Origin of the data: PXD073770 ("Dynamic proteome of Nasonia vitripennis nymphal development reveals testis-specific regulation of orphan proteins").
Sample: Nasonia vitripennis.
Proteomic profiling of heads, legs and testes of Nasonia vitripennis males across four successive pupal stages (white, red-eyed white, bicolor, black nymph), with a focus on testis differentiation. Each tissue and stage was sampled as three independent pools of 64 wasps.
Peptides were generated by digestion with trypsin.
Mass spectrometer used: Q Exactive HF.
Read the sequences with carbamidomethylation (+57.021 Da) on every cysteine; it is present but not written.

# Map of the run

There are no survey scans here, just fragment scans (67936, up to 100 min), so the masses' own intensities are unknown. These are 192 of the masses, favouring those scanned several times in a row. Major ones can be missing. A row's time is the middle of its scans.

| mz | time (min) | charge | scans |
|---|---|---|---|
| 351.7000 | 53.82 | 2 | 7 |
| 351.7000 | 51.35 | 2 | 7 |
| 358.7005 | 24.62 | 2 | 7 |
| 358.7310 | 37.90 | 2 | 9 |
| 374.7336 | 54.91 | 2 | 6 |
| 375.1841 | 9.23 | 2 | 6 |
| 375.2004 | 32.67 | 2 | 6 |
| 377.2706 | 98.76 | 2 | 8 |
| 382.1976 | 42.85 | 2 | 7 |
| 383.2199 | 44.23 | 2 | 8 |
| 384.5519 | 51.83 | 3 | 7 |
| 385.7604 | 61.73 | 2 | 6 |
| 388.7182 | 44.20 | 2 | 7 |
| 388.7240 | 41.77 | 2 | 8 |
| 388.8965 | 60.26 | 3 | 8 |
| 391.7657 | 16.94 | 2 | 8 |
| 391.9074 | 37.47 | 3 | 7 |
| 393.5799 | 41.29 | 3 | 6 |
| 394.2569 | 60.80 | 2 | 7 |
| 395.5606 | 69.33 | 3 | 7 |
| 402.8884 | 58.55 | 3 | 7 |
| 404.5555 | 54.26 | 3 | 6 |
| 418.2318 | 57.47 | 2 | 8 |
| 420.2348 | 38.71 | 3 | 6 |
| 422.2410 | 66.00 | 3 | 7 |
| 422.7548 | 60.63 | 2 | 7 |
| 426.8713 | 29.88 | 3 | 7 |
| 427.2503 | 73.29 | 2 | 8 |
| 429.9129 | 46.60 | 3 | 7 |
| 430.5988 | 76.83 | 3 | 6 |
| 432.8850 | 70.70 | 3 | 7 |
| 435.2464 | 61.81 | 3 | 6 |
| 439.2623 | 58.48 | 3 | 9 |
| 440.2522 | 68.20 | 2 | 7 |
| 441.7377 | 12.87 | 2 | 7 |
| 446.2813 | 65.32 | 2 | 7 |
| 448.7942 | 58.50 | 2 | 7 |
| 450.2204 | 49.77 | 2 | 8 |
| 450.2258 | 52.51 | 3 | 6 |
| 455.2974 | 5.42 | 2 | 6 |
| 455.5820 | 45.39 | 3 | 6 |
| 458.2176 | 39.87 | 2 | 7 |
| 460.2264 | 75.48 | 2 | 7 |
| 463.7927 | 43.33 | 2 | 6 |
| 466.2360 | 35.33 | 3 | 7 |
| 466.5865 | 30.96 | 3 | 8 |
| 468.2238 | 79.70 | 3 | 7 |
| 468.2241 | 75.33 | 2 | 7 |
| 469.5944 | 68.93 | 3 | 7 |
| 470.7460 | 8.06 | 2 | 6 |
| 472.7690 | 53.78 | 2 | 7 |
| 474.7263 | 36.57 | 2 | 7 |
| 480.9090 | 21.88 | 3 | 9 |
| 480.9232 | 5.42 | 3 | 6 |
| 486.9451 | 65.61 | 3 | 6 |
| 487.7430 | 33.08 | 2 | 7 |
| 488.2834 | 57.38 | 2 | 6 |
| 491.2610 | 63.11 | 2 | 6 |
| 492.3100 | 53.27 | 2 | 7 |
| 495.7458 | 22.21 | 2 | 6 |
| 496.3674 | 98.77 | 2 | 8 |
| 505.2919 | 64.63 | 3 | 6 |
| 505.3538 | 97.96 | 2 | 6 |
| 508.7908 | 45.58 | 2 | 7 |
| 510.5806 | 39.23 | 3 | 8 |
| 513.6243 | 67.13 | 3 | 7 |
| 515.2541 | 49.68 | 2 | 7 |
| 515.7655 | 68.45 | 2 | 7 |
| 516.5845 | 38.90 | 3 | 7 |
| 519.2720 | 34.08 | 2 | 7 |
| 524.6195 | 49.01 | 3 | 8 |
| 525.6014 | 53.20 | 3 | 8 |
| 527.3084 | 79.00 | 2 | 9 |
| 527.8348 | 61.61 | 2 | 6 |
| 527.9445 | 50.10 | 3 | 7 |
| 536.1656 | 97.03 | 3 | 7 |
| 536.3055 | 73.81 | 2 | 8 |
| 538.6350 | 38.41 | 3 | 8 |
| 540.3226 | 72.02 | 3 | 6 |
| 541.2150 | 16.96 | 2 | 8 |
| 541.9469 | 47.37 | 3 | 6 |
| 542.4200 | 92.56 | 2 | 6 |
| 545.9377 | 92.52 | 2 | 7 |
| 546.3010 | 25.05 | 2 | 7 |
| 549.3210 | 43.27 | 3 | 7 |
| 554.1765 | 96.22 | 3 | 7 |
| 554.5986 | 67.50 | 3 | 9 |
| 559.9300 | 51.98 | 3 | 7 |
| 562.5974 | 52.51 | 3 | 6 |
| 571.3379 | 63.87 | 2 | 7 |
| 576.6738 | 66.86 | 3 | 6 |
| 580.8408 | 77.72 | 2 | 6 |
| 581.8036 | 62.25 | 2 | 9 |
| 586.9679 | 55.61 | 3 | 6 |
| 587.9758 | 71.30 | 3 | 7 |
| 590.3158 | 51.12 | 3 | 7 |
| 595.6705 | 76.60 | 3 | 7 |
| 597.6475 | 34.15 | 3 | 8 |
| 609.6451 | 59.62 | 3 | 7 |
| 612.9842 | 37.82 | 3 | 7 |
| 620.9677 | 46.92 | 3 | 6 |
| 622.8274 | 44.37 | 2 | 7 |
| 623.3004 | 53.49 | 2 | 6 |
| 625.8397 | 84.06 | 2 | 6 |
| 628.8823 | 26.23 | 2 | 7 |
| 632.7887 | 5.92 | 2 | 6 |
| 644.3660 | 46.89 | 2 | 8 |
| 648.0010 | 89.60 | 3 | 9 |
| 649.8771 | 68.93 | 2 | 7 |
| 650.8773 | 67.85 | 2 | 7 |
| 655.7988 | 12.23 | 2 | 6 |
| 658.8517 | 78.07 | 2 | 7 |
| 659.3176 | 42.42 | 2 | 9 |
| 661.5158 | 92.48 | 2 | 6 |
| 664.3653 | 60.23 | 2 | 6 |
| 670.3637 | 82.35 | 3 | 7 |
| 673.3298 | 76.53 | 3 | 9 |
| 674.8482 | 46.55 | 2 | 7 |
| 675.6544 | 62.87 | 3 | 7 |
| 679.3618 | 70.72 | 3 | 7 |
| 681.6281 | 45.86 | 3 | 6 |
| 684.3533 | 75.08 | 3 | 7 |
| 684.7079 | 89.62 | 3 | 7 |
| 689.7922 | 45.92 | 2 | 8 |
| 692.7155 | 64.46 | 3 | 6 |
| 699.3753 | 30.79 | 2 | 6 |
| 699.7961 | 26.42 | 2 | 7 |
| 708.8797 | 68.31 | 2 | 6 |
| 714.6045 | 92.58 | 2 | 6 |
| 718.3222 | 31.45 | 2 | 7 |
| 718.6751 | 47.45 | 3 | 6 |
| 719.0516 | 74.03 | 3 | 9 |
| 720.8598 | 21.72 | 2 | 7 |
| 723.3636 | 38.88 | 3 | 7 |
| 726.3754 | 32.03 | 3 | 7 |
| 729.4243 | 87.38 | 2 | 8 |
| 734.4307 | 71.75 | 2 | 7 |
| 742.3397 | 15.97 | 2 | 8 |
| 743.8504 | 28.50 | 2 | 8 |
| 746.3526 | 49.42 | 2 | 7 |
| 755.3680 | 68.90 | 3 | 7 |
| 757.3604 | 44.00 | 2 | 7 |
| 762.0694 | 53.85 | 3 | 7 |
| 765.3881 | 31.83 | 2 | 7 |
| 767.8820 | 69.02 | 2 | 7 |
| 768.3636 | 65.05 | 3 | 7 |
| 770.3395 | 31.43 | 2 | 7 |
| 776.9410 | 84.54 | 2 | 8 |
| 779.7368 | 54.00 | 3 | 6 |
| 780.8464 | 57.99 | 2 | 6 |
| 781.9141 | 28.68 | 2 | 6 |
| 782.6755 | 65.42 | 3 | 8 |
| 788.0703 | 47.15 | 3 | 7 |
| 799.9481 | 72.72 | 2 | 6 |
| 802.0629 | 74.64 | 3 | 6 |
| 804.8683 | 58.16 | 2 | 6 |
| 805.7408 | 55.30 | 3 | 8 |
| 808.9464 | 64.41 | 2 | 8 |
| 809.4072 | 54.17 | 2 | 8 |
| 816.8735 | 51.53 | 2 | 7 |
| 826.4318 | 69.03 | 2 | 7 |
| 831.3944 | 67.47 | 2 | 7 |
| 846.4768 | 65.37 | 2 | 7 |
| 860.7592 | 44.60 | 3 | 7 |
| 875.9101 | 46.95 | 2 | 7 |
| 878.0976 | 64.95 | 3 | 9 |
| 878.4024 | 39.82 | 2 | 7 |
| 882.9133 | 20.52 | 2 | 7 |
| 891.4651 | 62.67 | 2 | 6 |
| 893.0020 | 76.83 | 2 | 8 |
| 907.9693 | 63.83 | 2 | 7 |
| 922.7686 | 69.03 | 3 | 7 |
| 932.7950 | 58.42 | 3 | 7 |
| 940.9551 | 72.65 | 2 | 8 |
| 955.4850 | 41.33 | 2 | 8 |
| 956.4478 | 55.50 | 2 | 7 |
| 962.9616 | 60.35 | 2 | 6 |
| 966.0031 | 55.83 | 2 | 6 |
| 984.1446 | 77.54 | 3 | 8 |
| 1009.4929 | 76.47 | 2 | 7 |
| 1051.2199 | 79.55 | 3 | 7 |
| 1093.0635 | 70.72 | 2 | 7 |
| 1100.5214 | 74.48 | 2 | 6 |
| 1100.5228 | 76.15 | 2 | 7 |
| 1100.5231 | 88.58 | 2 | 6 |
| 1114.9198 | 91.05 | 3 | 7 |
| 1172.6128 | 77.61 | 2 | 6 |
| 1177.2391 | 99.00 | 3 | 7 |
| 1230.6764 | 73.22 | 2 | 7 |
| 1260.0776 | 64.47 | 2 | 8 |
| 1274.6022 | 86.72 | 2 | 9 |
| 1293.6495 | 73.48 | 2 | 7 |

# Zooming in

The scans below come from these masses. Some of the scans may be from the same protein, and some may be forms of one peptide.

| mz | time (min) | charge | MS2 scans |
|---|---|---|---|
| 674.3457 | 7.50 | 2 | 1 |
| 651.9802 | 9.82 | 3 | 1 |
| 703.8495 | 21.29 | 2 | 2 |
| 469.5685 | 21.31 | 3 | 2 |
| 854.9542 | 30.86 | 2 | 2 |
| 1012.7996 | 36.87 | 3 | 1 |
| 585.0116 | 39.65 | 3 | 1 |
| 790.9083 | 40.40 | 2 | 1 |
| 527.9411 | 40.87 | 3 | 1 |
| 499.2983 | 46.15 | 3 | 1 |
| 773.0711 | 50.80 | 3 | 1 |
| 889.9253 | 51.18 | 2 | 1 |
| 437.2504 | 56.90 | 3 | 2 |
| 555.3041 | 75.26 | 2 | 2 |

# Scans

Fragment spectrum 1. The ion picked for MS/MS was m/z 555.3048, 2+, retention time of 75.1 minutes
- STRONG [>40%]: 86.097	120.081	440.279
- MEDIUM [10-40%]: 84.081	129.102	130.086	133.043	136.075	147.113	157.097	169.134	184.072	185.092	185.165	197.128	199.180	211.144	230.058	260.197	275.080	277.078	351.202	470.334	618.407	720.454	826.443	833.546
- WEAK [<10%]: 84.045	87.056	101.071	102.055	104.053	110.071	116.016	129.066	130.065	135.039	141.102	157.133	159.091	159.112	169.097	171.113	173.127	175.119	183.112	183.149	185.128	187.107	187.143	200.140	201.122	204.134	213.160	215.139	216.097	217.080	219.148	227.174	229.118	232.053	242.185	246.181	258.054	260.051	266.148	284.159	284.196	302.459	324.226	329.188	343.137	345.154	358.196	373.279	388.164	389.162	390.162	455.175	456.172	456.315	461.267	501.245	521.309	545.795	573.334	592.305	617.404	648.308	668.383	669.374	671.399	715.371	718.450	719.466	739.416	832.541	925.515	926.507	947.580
Peak assignments: 84.081 -> imm(K-NH3) | 86.097 -> imm(L/I) | 120.081 -> imm(F) | 129.102 -> y1-H2O | 130.086 -> y1-NH3 | 147.113 -> y1 | 157.097 -> a2 | 185.092 -> b2 | 187.107 -> y2-NH3 | 204.134 -> y2 | 266.148 -> b3-H2O | 284.159 -> b3 | 351.202 -> y3 | 521.309 -> y5 | 668.383 -> y6 | 739.416 -> y7 | 826.443 -> y8 | 925.515 -> y9
Top hit: SPVSAFGLFGK [99%]

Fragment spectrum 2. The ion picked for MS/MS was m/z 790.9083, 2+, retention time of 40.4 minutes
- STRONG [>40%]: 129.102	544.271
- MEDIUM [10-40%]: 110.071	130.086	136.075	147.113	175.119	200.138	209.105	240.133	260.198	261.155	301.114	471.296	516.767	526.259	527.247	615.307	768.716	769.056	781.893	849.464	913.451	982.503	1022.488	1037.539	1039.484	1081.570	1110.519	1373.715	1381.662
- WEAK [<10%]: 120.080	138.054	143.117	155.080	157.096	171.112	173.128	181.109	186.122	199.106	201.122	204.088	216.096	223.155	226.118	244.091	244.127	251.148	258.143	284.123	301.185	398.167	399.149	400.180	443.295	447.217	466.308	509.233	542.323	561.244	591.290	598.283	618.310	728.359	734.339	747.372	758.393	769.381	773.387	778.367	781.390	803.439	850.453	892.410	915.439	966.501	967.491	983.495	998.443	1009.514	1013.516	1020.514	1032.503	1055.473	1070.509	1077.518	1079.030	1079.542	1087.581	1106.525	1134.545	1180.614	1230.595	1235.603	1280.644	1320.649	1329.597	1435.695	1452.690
Peak assignments: 120.080 -> imm(F) | 129.102 -> y1-H2O | 130.086 -> y1-NH3 | 136.075 -> imm(Y) | 143.117 -> int. GL-CO | 147.113 -> y1 | 155.080 -> int. PG | 171.112 -> int. GL | 200.138 -> b2 | 216.096 -> int. EN-CO | 226.118 -> int. APG | 244.091 -> int. EN | 244.127 -> y2-NH3 | 261.155 -> y2 | 284.123 -> int. PGE | 301.114 -> int. GEN | 301.185 -> b3 | 398.167 -> int. PGEN | 443.295 -> a5 | 447.217 -> y4 | 471.296 -> b5 | 526.259 -> y5-H2O | 527.247 -> y5-NH3 | 542.323 -> b6 | 544.271 -> y5 | 598.283 -> y6-NH3 | 615.307 -> y6 | 778.367 -> y7 | 781.893 -> p-H2O++ | 803.439 -> b8 | 892.410 -> y8 | 966.501 -> b9 | 1020.514 -> b10-NH3 | 1037.539 -> b10 | 1039.484 -> y9 | 1110.519 -> y10 | 1280.644 -> y12 | 1320.649 -> b13 | 1381.662 -> y13 | 1435.695 -> y14-NH3 | 1452.690 -> y14
Top hit: KATGLAFNYAPGENK [99%]

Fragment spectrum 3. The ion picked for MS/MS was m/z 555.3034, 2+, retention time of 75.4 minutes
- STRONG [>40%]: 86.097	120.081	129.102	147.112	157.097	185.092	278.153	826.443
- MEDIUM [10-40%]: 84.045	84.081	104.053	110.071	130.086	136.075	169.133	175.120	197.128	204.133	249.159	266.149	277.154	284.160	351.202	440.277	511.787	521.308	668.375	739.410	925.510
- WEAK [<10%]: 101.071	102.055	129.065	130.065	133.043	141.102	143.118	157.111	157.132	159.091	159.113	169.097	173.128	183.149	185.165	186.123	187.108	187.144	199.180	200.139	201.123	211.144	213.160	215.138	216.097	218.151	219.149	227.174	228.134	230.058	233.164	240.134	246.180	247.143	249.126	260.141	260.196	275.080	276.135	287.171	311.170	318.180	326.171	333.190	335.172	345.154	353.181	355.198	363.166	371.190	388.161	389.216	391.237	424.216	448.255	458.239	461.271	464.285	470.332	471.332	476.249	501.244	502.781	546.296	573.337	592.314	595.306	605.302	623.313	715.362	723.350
Same precursor as scan 1 and at about the same time. The peaks in common include that scan's y1, y2, y3, y5, y6, y7, y8 and y9.
Peak assignments: 84.081 -> imm(K-NH3) | 86.097 -> imm(L/I) | 120.081 -> imm(F) | 129.102 -> y1-H2O | 130.086 -> y1-NH3 | 147.112 -> y1 | 157.097 -> a2 | 169.133 -> int. PV-CO | 185.092 -> b2 | 186.123 -> y2-H2O | 187.108 -> y2-NH3 | 197.128 -> int. PV | 204.133 -> y2 | 266.149 -> b3-H2O | 276.135 -> int. AFG | 284.160 -> b3 | 318.180 -> int. FGL | 333.190 -> y3-H2O | 351.202 -> y3 | 353.181 -> b4-H2O | 355.198 -> int. PVSA | 363.166 -> int. SAFG | 371.190 -> b4 | 389.216 -> int. AFGL | 424.216 -> b5-H2O | 464.285 -> y4 | 502.781 -> y10-H2O++ | 511.787 -> y10++ | 521.308 -> y5 | 546.296 -> p-H2O++ | 668.375 -> y6 | 739.410 -> y7 | 826.443 -> y8 | 925.510 -> y9
Top hit: SPVSAFGLFGK [99%]

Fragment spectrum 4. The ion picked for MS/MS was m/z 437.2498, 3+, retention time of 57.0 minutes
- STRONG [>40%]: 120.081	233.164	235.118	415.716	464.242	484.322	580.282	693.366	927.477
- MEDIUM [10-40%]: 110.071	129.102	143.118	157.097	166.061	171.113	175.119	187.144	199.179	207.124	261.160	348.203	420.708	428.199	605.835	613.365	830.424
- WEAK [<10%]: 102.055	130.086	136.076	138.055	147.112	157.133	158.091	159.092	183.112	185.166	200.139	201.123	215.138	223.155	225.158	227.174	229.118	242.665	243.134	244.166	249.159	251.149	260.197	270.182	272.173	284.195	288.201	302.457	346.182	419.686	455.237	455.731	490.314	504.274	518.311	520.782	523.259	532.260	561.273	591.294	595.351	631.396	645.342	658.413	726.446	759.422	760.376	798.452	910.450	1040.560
Peak assignments: 110.071 -> imm(H) | 120.081 -> imm(F) | 129.102 -> a2 | 143.118 -> int. GI-CO | 157.097 -> b2 | 158.091 -> y1-NH3 | 171.113 -> int. GI | 175.119 -> y1 | 199.179 -> int. IL-CO | 207.124 -> int. PH-CO | 223.155 -> int. HL-CO | 227.174 -> int. IL | 235.118 -> int. PH | 251.149 -> int. HL | 270.182 -> b3 | 284.195 -> int. GIL | 348.203 -> int. LPH | 415.716 -> y7++ | 455.237 -> y8-H2O++ | 455.731 -> y8-NH3++ | 464.242 -> y8++ | 520.782 -> y9++ | 523.259 -> y4 | 580.282 -> y5 | 605.835 -> y11++ | 693.366 -> y6 | 830.424 -> y7 | 910.450 -> y8-NH3 | 927.477 -> y8 | 1040.560 -> y9
Top hit: VGILPHLGSNFR [99%]

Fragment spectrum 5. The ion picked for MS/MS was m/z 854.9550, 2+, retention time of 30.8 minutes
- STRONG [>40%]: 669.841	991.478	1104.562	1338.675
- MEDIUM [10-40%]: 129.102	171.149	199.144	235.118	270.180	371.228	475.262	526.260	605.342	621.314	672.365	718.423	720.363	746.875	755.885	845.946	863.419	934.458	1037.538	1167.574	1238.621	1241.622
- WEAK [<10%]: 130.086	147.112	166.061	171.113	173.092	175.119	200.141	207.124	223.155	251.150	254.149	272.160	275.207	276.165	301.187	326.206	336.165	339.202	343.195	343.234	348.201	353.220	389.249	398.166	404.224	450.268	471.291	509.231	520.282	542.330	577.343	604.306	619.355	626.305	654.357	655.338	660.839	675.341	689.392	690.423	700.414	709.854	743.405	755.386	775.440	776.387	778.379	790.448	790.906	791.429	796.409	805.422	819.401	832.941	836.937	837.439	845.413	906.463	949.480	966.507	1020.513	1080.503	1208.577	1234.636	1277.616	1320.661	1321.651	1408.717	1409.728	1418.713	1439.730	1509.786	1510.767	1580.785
Against scan 2, the neutral mass is about 128.09 Da heavier. Shared peaks include scan 2's b2, b3, b5, b6, b9, b10, b13 and y1. Shifted by that mass: that scan's y2 to 389.249 (y3 here), y5 to 672.365 (y6 here), y6 to 743.405 (y7 here), y7 to 906.463 (y8 here), y8 to 1020.513 (y9 here).
Peak assignments: 129.102 -> y1-H2O | 130.086 -> y1-NH3 | 147.112 -> y1 | 200.141 -> b2 | 254.149 -> int. TGL-H2O | 272.160 -> int. TGL | 275.207 -> y2 | 301.187 -> b3 | 343.195 -> int. ATGL | 389.249 -> y3 | 398.166 -> int. PGEN | 471.291 -> b5 | 526.260 -> int. PGENK | 542.330 -> b6 | 654.357 -> y6-H2O | 655.338 -> y6-NH3 | 660.839 -> b13++ | 672.365 -> y6 | 689.392 -> b7 | 743.405 -> y7 | 746.875 -> y14-NH3++ | 755.386 -> y14++ | 790.906 -> y15++ | 845.946 -> p-H2O++ | 906.463 -> y8 | 949.480 -> b9-NH3 | 966.507 -> b9 | 1020.513 -> y9 | 1037.538 -> b10 | 1167.574 -> y10 | 1238.621 -> y11 | 1320.661 -> b13 | 1408.717 -> y13 | 1409.728 -> y13 isotope | 1509.786 -> y14 | 1580.785 -> y15
Top hit: KATGLAFNYAPGENKK [99%]
Likely also present: VVATPHLGASTAEAQTR/2 at m/z 854.95, with 175.119 -> y1 | 199.144 -> b2 | 270.180 -> b3 | 276.165 -> y2 | 371.228 -> b4 | 404.224 -> y3 | 475.262 -> y4 | 604.306 -> y5 | 605.342 -> b6 | 675.341 -> y6 | 718.423 -> b7 | 775.440 -> b8 | 776.387 -> y7 | 863.419 -> y8 | 934.458 -> y9 | 991.478 -> y10 | 1104.562 -> y11 | 1234.636 -> b13 | 1241.622 -> y12 | 1338.675 -> y13 | 1439.730 -> y14 | 1510.767 -> y15

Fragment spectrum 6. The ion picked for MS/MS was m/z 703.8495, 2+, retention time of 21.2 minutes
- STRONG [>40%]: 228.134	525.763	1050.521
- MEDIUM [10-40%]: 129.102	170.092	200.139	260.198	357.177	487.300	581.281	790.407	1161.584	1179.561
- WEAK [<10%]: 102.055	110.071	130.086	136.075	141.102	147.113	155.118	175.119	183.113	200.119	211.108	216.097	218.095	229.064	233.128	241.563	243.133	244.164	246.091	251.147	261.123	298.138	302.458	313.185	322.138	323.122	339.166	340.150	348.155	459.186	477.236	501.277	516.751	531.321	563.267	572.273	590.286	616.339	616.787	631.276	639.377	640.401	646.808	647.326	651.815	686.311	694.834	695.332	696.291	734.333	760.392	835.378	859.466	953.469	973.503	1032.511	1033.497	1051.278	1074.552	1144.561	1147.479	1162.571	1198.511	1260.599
Peak assignments: 102.055 -> imm(E) | 136.075 -> imm(Y) | 175.119 -> y1 | 200.139 -> a2 | 211.108 -> b2-NH3 | 228.134 -> b2 | 233.128 -> int. PY-CO | 243.133 -> int. LE | 261.123 -> int. PY | 313.185 -> int. PSK | 339.166 -> b3-H2O | 340.150 -> b3-NH3 | 348.155 -> int. PYS | 357.177 -> b3 | 477.236 -> y8++ | 487.300 -> y4 | 525.763 -> y9++ | 581.281 -> y10-H2O++ | 590.286 -> y10++ | 616.339 -> y5 | 616.787 -> b11++ | 686.311 -> b6-H2O | 695.332 -> p-NH3++ | 790.407 -> y7 | 953.469 -> y8 | 1032.511 -> y9-H2O | 1033.497 -> y9-NH3 | 1050.521 -> y9 | 1179.561 -> y10
Top hit: NLEPYSSEPSKR [99%]

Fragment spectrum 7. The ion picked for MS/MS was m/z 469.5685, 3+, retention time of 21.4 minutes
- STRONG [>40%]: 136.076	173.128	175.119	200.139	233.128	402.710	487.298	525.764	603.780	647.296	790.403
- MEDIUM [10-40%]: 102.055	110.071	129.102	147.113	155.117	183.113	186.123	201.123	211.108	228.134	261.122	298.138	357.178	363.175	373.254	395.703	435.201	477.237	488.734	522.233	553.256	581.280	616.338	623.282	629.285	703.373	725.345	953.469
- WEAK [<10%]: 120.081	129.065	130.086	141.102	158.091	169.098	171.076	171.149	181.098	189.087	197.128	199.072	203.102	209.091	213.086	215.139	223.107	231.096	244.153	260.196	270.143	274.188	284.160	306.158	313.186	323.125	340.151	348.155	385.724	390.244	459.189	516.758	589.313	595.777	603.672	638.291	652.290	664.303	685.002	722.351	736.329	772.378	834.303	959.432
The same neutral mass as scan 6, in a different charge state and at about the same time. Shared peaks include that scan's b3, y1, y4, y5, y7, y8, y8++ and y9++.
Peak assignments: 102.055 -> imm(E) | 136.076 -> imm(Y) | 158.091 -> y1-NH3 | 175.119 -> y1 | 200.139 -> a2 | 211.108 -> b2-NH3 | 228.134 -> b2 | 233.128 -> int. PY-CO | 244.153 -> y4++ | 261.122 -> int. PY | 313.186 -> int. PSK | 340.151 -> b3-NH3 | 348.155 -> int. PYS | 357.178 -> b3 | 390.244 -> y3 | 395.703 -> y7++ | 477.237 -> y8++ | 487.298 -> y4 | 516.758 -> y9-H2O++ | 525.764 -> y9++ | 581.280 -> y10-H2O++ | 616.338 -> y5 | 703.373 -> y6 | 790.403 -> y7 | 953.469 -> y8
Top hit: NLEPYSSEPSKR [99%]

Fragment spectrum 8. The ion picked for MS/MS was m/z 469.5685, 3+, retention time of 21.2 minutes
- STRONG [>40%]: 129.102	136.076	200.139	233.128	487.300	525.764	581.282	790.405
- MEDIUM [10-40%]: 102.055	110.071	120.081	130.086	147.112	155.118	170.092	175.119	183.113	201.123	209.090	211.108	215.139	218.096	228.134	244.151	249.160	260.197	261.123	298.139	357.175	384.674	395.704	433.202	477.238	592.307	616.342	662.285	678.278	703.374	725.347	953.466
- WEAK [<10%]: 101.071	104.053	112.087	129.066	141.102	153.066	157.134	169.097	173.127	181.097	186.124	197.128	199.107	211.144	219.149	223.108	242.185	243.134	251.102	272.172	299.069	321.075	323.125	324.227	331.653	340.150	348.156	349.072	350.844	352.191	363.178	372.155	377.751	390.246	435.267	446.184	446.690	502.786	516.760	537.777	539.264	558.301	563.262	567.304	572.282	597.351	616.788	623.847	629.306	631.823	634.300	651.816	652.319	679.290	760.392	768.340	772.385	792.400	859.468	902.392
The same precursor as scan 7 and at about the same time. Recurring here: scan 7's y4++, y5, y6, y7, y7++, y8, y8++ and y9++.
Peak assignments: 102.055 -> imm(E) | 112.087 -> imm(R-NH3) | 136.076 -> imm(Y) | 175.119 -> y1 | 200.139 -> a2 | 211.108 -> b2-NH3 | 215.139 -> int. LE-CO | 223.108 -> int. YS-CO | 228.134 -> b2 | 233.128 -> int. PY-CO | 243.134 -> int. LE | 244.151 -> y4++ | 251.102 -> int. YS | 261.123 -> int. PY | 340.150 -> b3-NH3 | 348.156 -> int. PYS | 350.844 -> y9+++ | 352.191 -> y6++ | 357.175 -> b3 | 390.246 -> y3 | 395.704 -> y7++ | 477.238 -> y8++ | 487.300 -> y4 | 516.760 -> y9-H2O++ | 525.764 -> y9++ | 581.282 -> y10-H2O++ | 616.342 -> y5 | 616.788 -> b11++ | 703.374 -> y6 | 790.405 -> y7 | 902.392 -> b8-H2O | 953.466 -> y8
Top hit: NLEPYSSEPSKR [99%]

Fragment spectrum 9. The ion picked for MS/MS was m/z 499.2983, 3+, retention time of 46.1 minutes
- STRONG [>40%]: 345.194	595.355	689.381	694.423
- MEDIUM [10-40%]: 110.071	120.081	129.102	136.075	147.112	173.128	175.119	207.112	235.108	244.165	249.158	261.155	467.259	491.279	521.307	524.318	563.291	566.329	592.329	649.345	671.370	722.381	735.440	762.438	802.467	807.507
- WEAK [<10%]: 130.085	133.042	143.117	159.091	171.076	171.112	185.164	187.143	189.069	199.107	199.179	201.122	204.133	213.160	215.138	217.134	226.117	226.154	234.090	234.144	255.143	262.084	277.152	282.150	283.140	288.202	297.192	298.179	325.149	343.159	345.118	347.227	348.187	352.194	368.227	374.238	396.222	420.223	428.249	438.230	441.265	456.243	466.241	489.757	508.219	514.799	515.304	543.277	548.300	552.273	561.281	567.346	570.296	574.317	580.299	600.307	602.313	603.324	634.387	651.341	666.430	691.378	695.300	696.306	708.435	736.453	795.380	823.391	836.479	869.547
Peak assignments: 129.102 -> y1-H2O | 130.085 -> y1-NH3 | 143.117 -> int. GI-CO | 147.112 -> y1 | 171.112 -> int. GI | 173.128 -> int. SL-CO | 185.164 -> int. VL-CO | 199.107 -> int. PT | 201.122 -> int. SL | 213.160 -> int. VL | 226.117 -> int. PAG | 226.154 -> b2 | 234.144 -> y2 | 283.140 -> int. PAGG | 297.192 -> b3 | 298.179 -> b7++ | 343.159 -> int. PTGS | 345.194 -> y7++ | 347.227 -> y3 | 396.222 -> int. PAGGI | 456.243 -> int. PTGSL | 467.259 -> int. PAGGIA | 491.279 -> y5 | 524.318 -> b6 | 543.277 -> int. PTGSLS | 566.329 -> b13-H2O++ | 574.317 -> y6-H2O | 592.329 -> y6 | 595.355 -> b7 | 666.430 -> a8 | 671.370 -> y7-H2O | 689.381 -> y7 | 694.423 -> b8 | 802.467 -> y8 | 807.507 -> b9
Top hit: KPAGGIAVLPTGSLSK [99%]
Likely also present: CTTIFIGGK/2 at m/z 498.76, with 204.133 -> y2 | 261.155 -> y3 | 262.084 -> b2 | 374.238 -> y4 | 521.307 -> y5 | 634.387 -> y6 | 735.440 -> y7

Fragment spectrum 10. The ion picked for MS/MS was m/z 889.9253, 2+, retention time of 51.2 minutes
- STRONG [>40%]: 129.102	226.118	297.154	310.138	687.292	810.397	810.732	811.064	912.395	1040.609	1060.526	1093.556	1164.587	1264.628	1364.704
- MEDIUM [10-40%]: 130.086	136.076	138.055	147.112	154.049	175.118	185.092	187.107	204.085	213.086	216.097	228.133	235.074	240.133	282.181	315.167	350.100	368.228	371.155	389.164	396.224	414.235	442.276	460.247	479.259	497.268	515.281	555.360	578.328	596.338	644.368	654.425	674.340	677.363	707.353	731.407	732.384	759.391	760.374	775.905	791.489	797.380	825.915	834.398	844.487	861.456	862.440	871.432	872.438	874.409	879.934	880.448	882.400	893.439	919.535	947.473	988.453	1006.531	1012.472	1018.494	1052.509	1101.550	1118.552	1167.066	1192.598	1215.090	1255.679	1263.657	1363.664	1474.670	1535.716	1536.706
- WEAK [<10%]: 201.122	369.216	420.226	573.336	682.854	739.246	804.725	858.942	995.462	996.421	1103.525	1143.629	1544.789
Peak assignments: 129.102 -> y1-H2O | 130.086 -> y1-NH3 | 147.112 -> y1 | 235.074 -> b2 | 350.100 -> b3 | 414.235 -> y8-NH3++ | 460.247 -> y4 | 573.336 -> y5 | 644.368 -> y6 | 731.407 -> y7 | 739.246 -> b7 | 844.487 -> y8 | 1040.609 -> y10 | 1255.679 -> y12 | 1544.789 -> y15
Top hit: SM(ox)DSSSQPVLSALGQQK [90%]
Likely also present: AGVSVTVASITDKECIK/2 at m/z 889.47, with 228.133 -> b3 | 315.167 -> b4 | 420.226 -> y3 | 515.281 -> b6 | 677.363 -> y5 | 893.439 -> y7 | 1093.556 -> y9 | 1164.587 -> y10 | 1263.657 -> y11 | 1364.704 -> y12

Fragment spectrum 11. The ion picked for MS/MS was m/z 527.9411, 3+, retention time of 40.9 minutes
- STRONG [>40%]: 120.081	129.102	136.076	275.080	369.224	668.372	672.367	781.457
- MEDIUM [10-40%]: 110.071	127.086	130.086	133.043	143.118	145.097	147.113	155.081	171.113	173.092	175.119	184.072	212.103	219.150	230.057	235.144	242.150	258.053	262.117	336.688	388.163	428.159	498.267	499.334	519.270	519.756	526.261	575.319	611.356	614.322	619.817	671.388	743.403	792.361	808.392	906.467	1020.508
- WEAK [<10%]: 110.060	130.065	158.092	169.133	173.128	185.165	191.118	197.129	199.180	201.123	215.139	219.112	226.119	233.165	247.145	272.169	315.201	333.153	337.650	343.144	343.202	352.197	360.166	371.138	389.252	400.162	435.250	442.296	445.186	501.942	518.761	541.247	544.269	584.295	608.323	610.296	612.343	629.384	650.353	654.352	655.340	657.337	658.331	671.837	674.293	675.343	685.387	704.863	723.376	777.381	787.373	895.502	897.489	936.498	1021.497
Peak assignments: 120.081 -> imm(F) | 129.102 -> y1-H2O | 130.086 -> y1-NH3 | 136.076 -> imm(Y) | 145.097 -> a2 | 147.113 -> y1 | 155.081 -> b2-H2O | 173.092 -> b2 | 212.103 -> b3-H2O | 226.119 -> int. APG | 242.150 -> int. GLA | 315.201 -> a4 | 333.153 -> int. AFN | 336.688 -> y6++ | 343.202 -> b4 | 389.252 -> y3 | 526.261 -> int. PGENK | 575.319 -> y5 | 584.295 -> y10++ | 619.817 -> y11++ | 654.352 -> y6-H2O | 655.340 -> y6-NH3 | 657.337 -> b7-H2O | 672.367 -> y6 | 675.343 -> b7 | 704.863 -> y13++ | 743.403 -> y7 | 906.467 -> y8 | 1020.508 -> y9
Top hit: ATGLAFNYAPGENKK picked at isotope +1 [99%]

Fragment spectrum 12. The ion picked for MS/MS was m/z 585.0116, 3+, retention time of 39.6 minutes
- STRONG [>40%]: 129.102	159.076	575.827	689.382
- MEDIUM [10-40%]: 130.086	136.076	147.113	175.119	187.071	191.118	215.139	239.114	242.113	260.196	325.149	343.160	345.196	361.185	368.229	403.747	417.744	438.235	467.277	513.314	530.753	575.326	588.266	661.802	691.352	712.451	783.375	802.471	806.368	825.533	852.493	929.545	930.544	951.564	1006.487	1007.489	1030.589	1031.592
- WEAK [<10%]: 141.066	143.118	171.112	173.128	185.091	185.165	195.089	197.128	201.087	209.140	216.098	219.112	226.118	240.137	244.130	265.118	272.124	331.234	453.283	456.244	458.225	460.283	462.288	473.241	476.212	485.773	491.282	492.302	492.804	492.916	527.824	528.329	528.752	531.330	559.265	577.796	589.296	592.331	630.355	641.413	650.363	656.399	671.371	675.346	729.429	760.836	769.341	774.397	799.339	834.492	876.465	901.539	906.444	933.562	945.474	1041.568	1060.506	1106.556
Relative to scan 9, this peptide measures about 257.14 Da heavier. The peaks in common include scan 9's y1, y5, y6, y7, y7++ and y8. Shifted by that mass: that scan's b7 to 852.493 (b9 here), b8 to 951.564 (b10 here).
Peak assignments: 129.102 -> y1-H2O | 130.086 -> y1-NH3 | 147.113 -> y1 | 226.118 -> int. PAG | 240.137 -> b2-H2O | 343.160 -> int. PTGS | 345.196 -> y7++ | 368.229 -> b3-H2O | 417.744 -> b9-H2O++ | 456.244 -> int. PTGSL | 467.277 -> b10-H2O++ | 491.282 -> y5 | 592.331 -> y6 | 650.363 -> b7-H2O | 671.371 -> y7-H2O | 689.382 -> y7 | 802.471 -> y8 | 834.492 -> b9-H2O | 852.493 -> b9 | 901.539 -> y9 | 933.562 -> b10-H2O | 951.564 -> b10
Top hit: EKKPAGGIAVLPTGSLSK [90%]

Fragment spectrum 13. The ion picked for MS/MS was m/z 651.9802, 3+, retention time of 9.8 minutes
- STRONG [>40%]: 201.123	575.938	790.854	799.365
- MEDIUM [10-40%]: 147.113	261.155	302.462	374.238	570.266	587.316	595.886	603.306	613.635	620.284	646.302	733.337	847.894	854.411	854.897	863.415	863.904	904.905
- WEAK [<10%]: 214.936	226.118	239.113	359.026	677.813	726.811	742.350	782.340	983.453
Peak assignments: 147.113 -> y1 | 201.123 -> a2 | 261.155 -> y2 | 374.238 -> y3 | 603.306 -> y5 | 613.635 -> y15+++ | 646.302 -> p-NH3+++ | 677.813 -> y11++ | 733.337 -> b12++ | 742.350 -> y12++ | 782.340 -> b13-NH3++ | 790.854 -> b13++ | 799.365 -> y13++ | 854.411 -> y7 | 854.897 -> y14-NH3++ | 863.415 -> y14++ | 983.453 -> y8
Top hit: DIKNENEKENHNDLNK [99%]

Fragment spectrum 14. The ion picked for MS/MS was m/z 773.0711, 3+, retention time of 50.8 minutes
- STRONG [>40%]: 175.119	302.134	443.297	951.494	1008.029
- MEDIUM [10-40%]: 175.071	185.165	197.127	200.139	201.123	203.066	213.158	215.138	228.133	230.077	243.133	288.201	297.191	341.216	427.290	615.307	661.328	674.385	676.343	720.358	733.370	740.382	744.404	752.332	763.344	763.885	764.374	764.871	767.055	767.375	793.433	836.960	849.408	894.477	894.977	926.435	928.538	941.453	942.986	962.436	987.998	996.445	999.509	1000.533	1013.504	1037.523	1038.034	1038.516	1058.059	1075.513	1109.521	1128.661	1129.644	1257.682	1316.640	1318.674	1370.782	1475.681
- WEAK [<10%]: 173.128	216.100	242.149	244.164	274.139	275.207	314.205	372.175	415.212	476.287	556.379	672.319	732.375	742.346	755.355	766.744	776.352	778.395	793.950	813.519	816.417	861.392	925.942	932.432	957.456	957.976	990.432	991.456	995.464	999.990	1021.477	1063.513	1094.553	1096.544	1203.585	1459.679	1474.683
Peak assignments: 175.071 -> a2 | 203.066 -> b2 | 274.139 -> a3 | 275.207 -> y2 | 297.191 -> int. PAK | 302.134 -> b3 | 415.212 -> b4 | 443.297 -> y4 | 556.379 -> y5 | 766.744 -> p-H2O+++ | 767.055 -> p-NH3+++ | 793.433 -> y14++ | 813.519 -> y7 | 836.960 -> y15++ | 894.477 -> y16++ | 894.977 -> y16++ isotope | 928.538 -> y8 | 942.986 -> y17-NH3++ | 951.494 -> y17++ | 999.509 -> y18-NH3++ | 1008.029 -> y18++ | 1128.661 -> y10 | 1257.682 -> y11 | 1370.782 -> y12
Top hit: SDVINDSSQLESIDEKLPAKK picked at isotope +1 [99%]

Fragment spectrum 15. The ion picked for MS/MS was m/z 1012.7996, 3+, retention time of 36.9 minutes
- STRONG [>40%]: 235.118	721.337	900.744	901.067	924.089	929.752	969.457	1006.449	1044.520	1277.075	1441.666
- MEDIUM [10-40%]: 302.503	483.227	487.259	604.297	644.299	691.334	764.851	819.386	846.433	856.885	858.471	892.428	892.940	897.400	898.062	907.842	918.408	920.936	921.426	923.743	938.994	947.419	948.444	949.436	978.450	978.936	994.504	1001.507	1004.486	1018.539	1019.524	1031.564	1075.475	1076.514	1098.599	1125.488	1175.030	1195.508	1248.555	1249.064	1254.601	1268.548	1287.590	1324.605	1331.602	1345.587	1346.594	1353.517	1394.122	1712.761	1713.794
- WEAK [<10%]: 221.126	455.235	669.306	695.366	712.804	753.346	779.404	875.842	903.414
Peak assignments: 221.126 -> a2 | 235.118 -> int. PH | 455.235 -> a4 | 483.227 -> b4 | 604.297 -> y6 | 644.299 -> y12++ | 669.306 -> b6-H2O | 691.334 -> y7 | 721.337 -> y14++ | 764.851 -> y15++ | 819.386 -> y8 | 856.885 -> y17++ | 897.400 -> y25+++ | 920.936 -> y18++ | 929.752 -> y26+++ | 969.457 -> y19-H2O++ | 978.450 -> y19++ | 978.936 -> b18-H2O++ | 1006.449 -> p-H2O+++ | 1175.030 -> y22++ | 1195.508 -> b10 | 1248.555 -> y23++ | 1249.064 -> y23++ isotope | 1268.548 -> y24-NH3++ | 1277.075 -> y24++ | 1287.590 -> y12 | 1345.587 -> y25++ | 1394.122 -> y26++ | 1441.666 -> y14 | 1712.761 -> y17
Top hit: FTPHGFTYEDKPSSPGPENQQSPTSGSR picked at isotope +1 [99%]

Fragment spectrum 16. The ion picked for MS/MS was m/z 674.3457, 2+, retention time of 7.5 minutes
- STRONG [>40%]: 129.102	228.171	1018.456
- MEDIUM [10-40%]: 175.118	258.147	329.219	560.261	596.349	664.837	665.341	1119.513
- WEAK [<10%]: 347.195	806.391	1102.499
Peak assignments: 129.102 -> y1-H2O | 228.171 -> b2 | 258.147 -> y2-H2O | 329.219 -> b3 | 347.195 -> y3 | 560.261 -> y10++ | 664.837 -> p-H2O++ | 665.341 -> p-NH3++ | 806.391 -> y7 | 1018.456 -> y9 | 1102.499 -> y10-NH3 | 1119.513 -> y10
Top hit: VKTPDEKSDAEK picked at isotope +1 [90%]

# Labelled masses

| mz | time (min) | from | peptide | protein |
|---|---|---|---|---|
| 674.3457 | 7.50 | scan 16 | VKTPDEKSDAEK picked at isotope +1 | Moesin/ezrin/radixin homolog 1 (A0A7M7G4M0) |
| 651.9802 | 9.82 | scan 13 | DIKNENEKENHNDLNK | Moesin/ezrin/radixin homolog 1 (A0A7M7G4M0) |
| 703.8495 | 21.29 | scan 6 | NLEPYSSEPSKR | Moesin/ezrin/radixin homolog 1 (A0A7M7G4M0) |
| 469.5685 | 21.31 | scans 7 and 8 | NLEPYSSEPSKR | Moesin/ezrin/radixin homolog 1 (A0A7M7G4M0) |
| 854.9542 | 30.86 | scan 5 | KATGLAFNYAPGENKK | Moesin/ezrin/radixin homolog 1 (A0A7M7G4M0) |
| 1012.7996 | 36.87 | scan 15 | FTPHGFTYEDKPSSPGPENQQSPTSGSR picked at isotope +1 | Moesin/ezrin/radixin homolog 1 (A0A7M7G4M0) |
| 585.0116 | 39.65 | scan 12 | EKKPAGGIAVLPTGSLSK | Moesin/ezrin/radixin homolog 1 (A0A7M7G4M0) |
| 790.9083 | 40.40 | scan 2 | KATGLAFNYAPGENK | Moesin/ezrin/radixin homolog 1 (A0A7M7G4M0) |
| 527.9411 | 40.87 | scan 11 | ATGLAFNYAPGENKK picked at isotope +1 | Moesin/ezrin/radixin homolog 1 (A0A7M7G4M0) |
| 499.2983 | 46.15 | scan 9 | KPAGGIAVLPTGSLSK | Moesin/ezrin/radixin homolog 1 (A0A7M7G4M0) |
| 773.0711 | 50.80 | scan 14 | SDVINDSSQLESIDEKLPAKK picked at isotope +1 | Moesin/ezrin/radixin homolog 1 (A0A7M7G4M0) |
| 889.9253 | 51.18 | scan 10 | SM(ox)DSSSQPVLSALGQQK | Moesin/ezrin/radixin homolog 1 (A0A7M7G4M0) |
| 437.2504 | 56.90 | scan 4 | VGILPHLGSNFR | Moesin/ezrin/radixin homolog 1 (A0A7M7G4M0) |
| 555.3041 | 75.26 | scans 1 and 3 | SPVSAFGLFGK | Moesin/ezrin/radixin homolog 1 (A0A7M7G4M0) |

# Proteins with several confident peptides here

- Scans 1, 2, 3, 4, 5, 6, 7, 8, 9, 10, 11, 12, 13, 14, 15 and 16: 13 peptides of Moesin/ezrin/radixin homolog 1 (A0A7M7G4M0). These scans cover residues 322-333, 367-395, 423-440, 444-480, 509-519, 554-565 and 593-636 of its 1969 residues.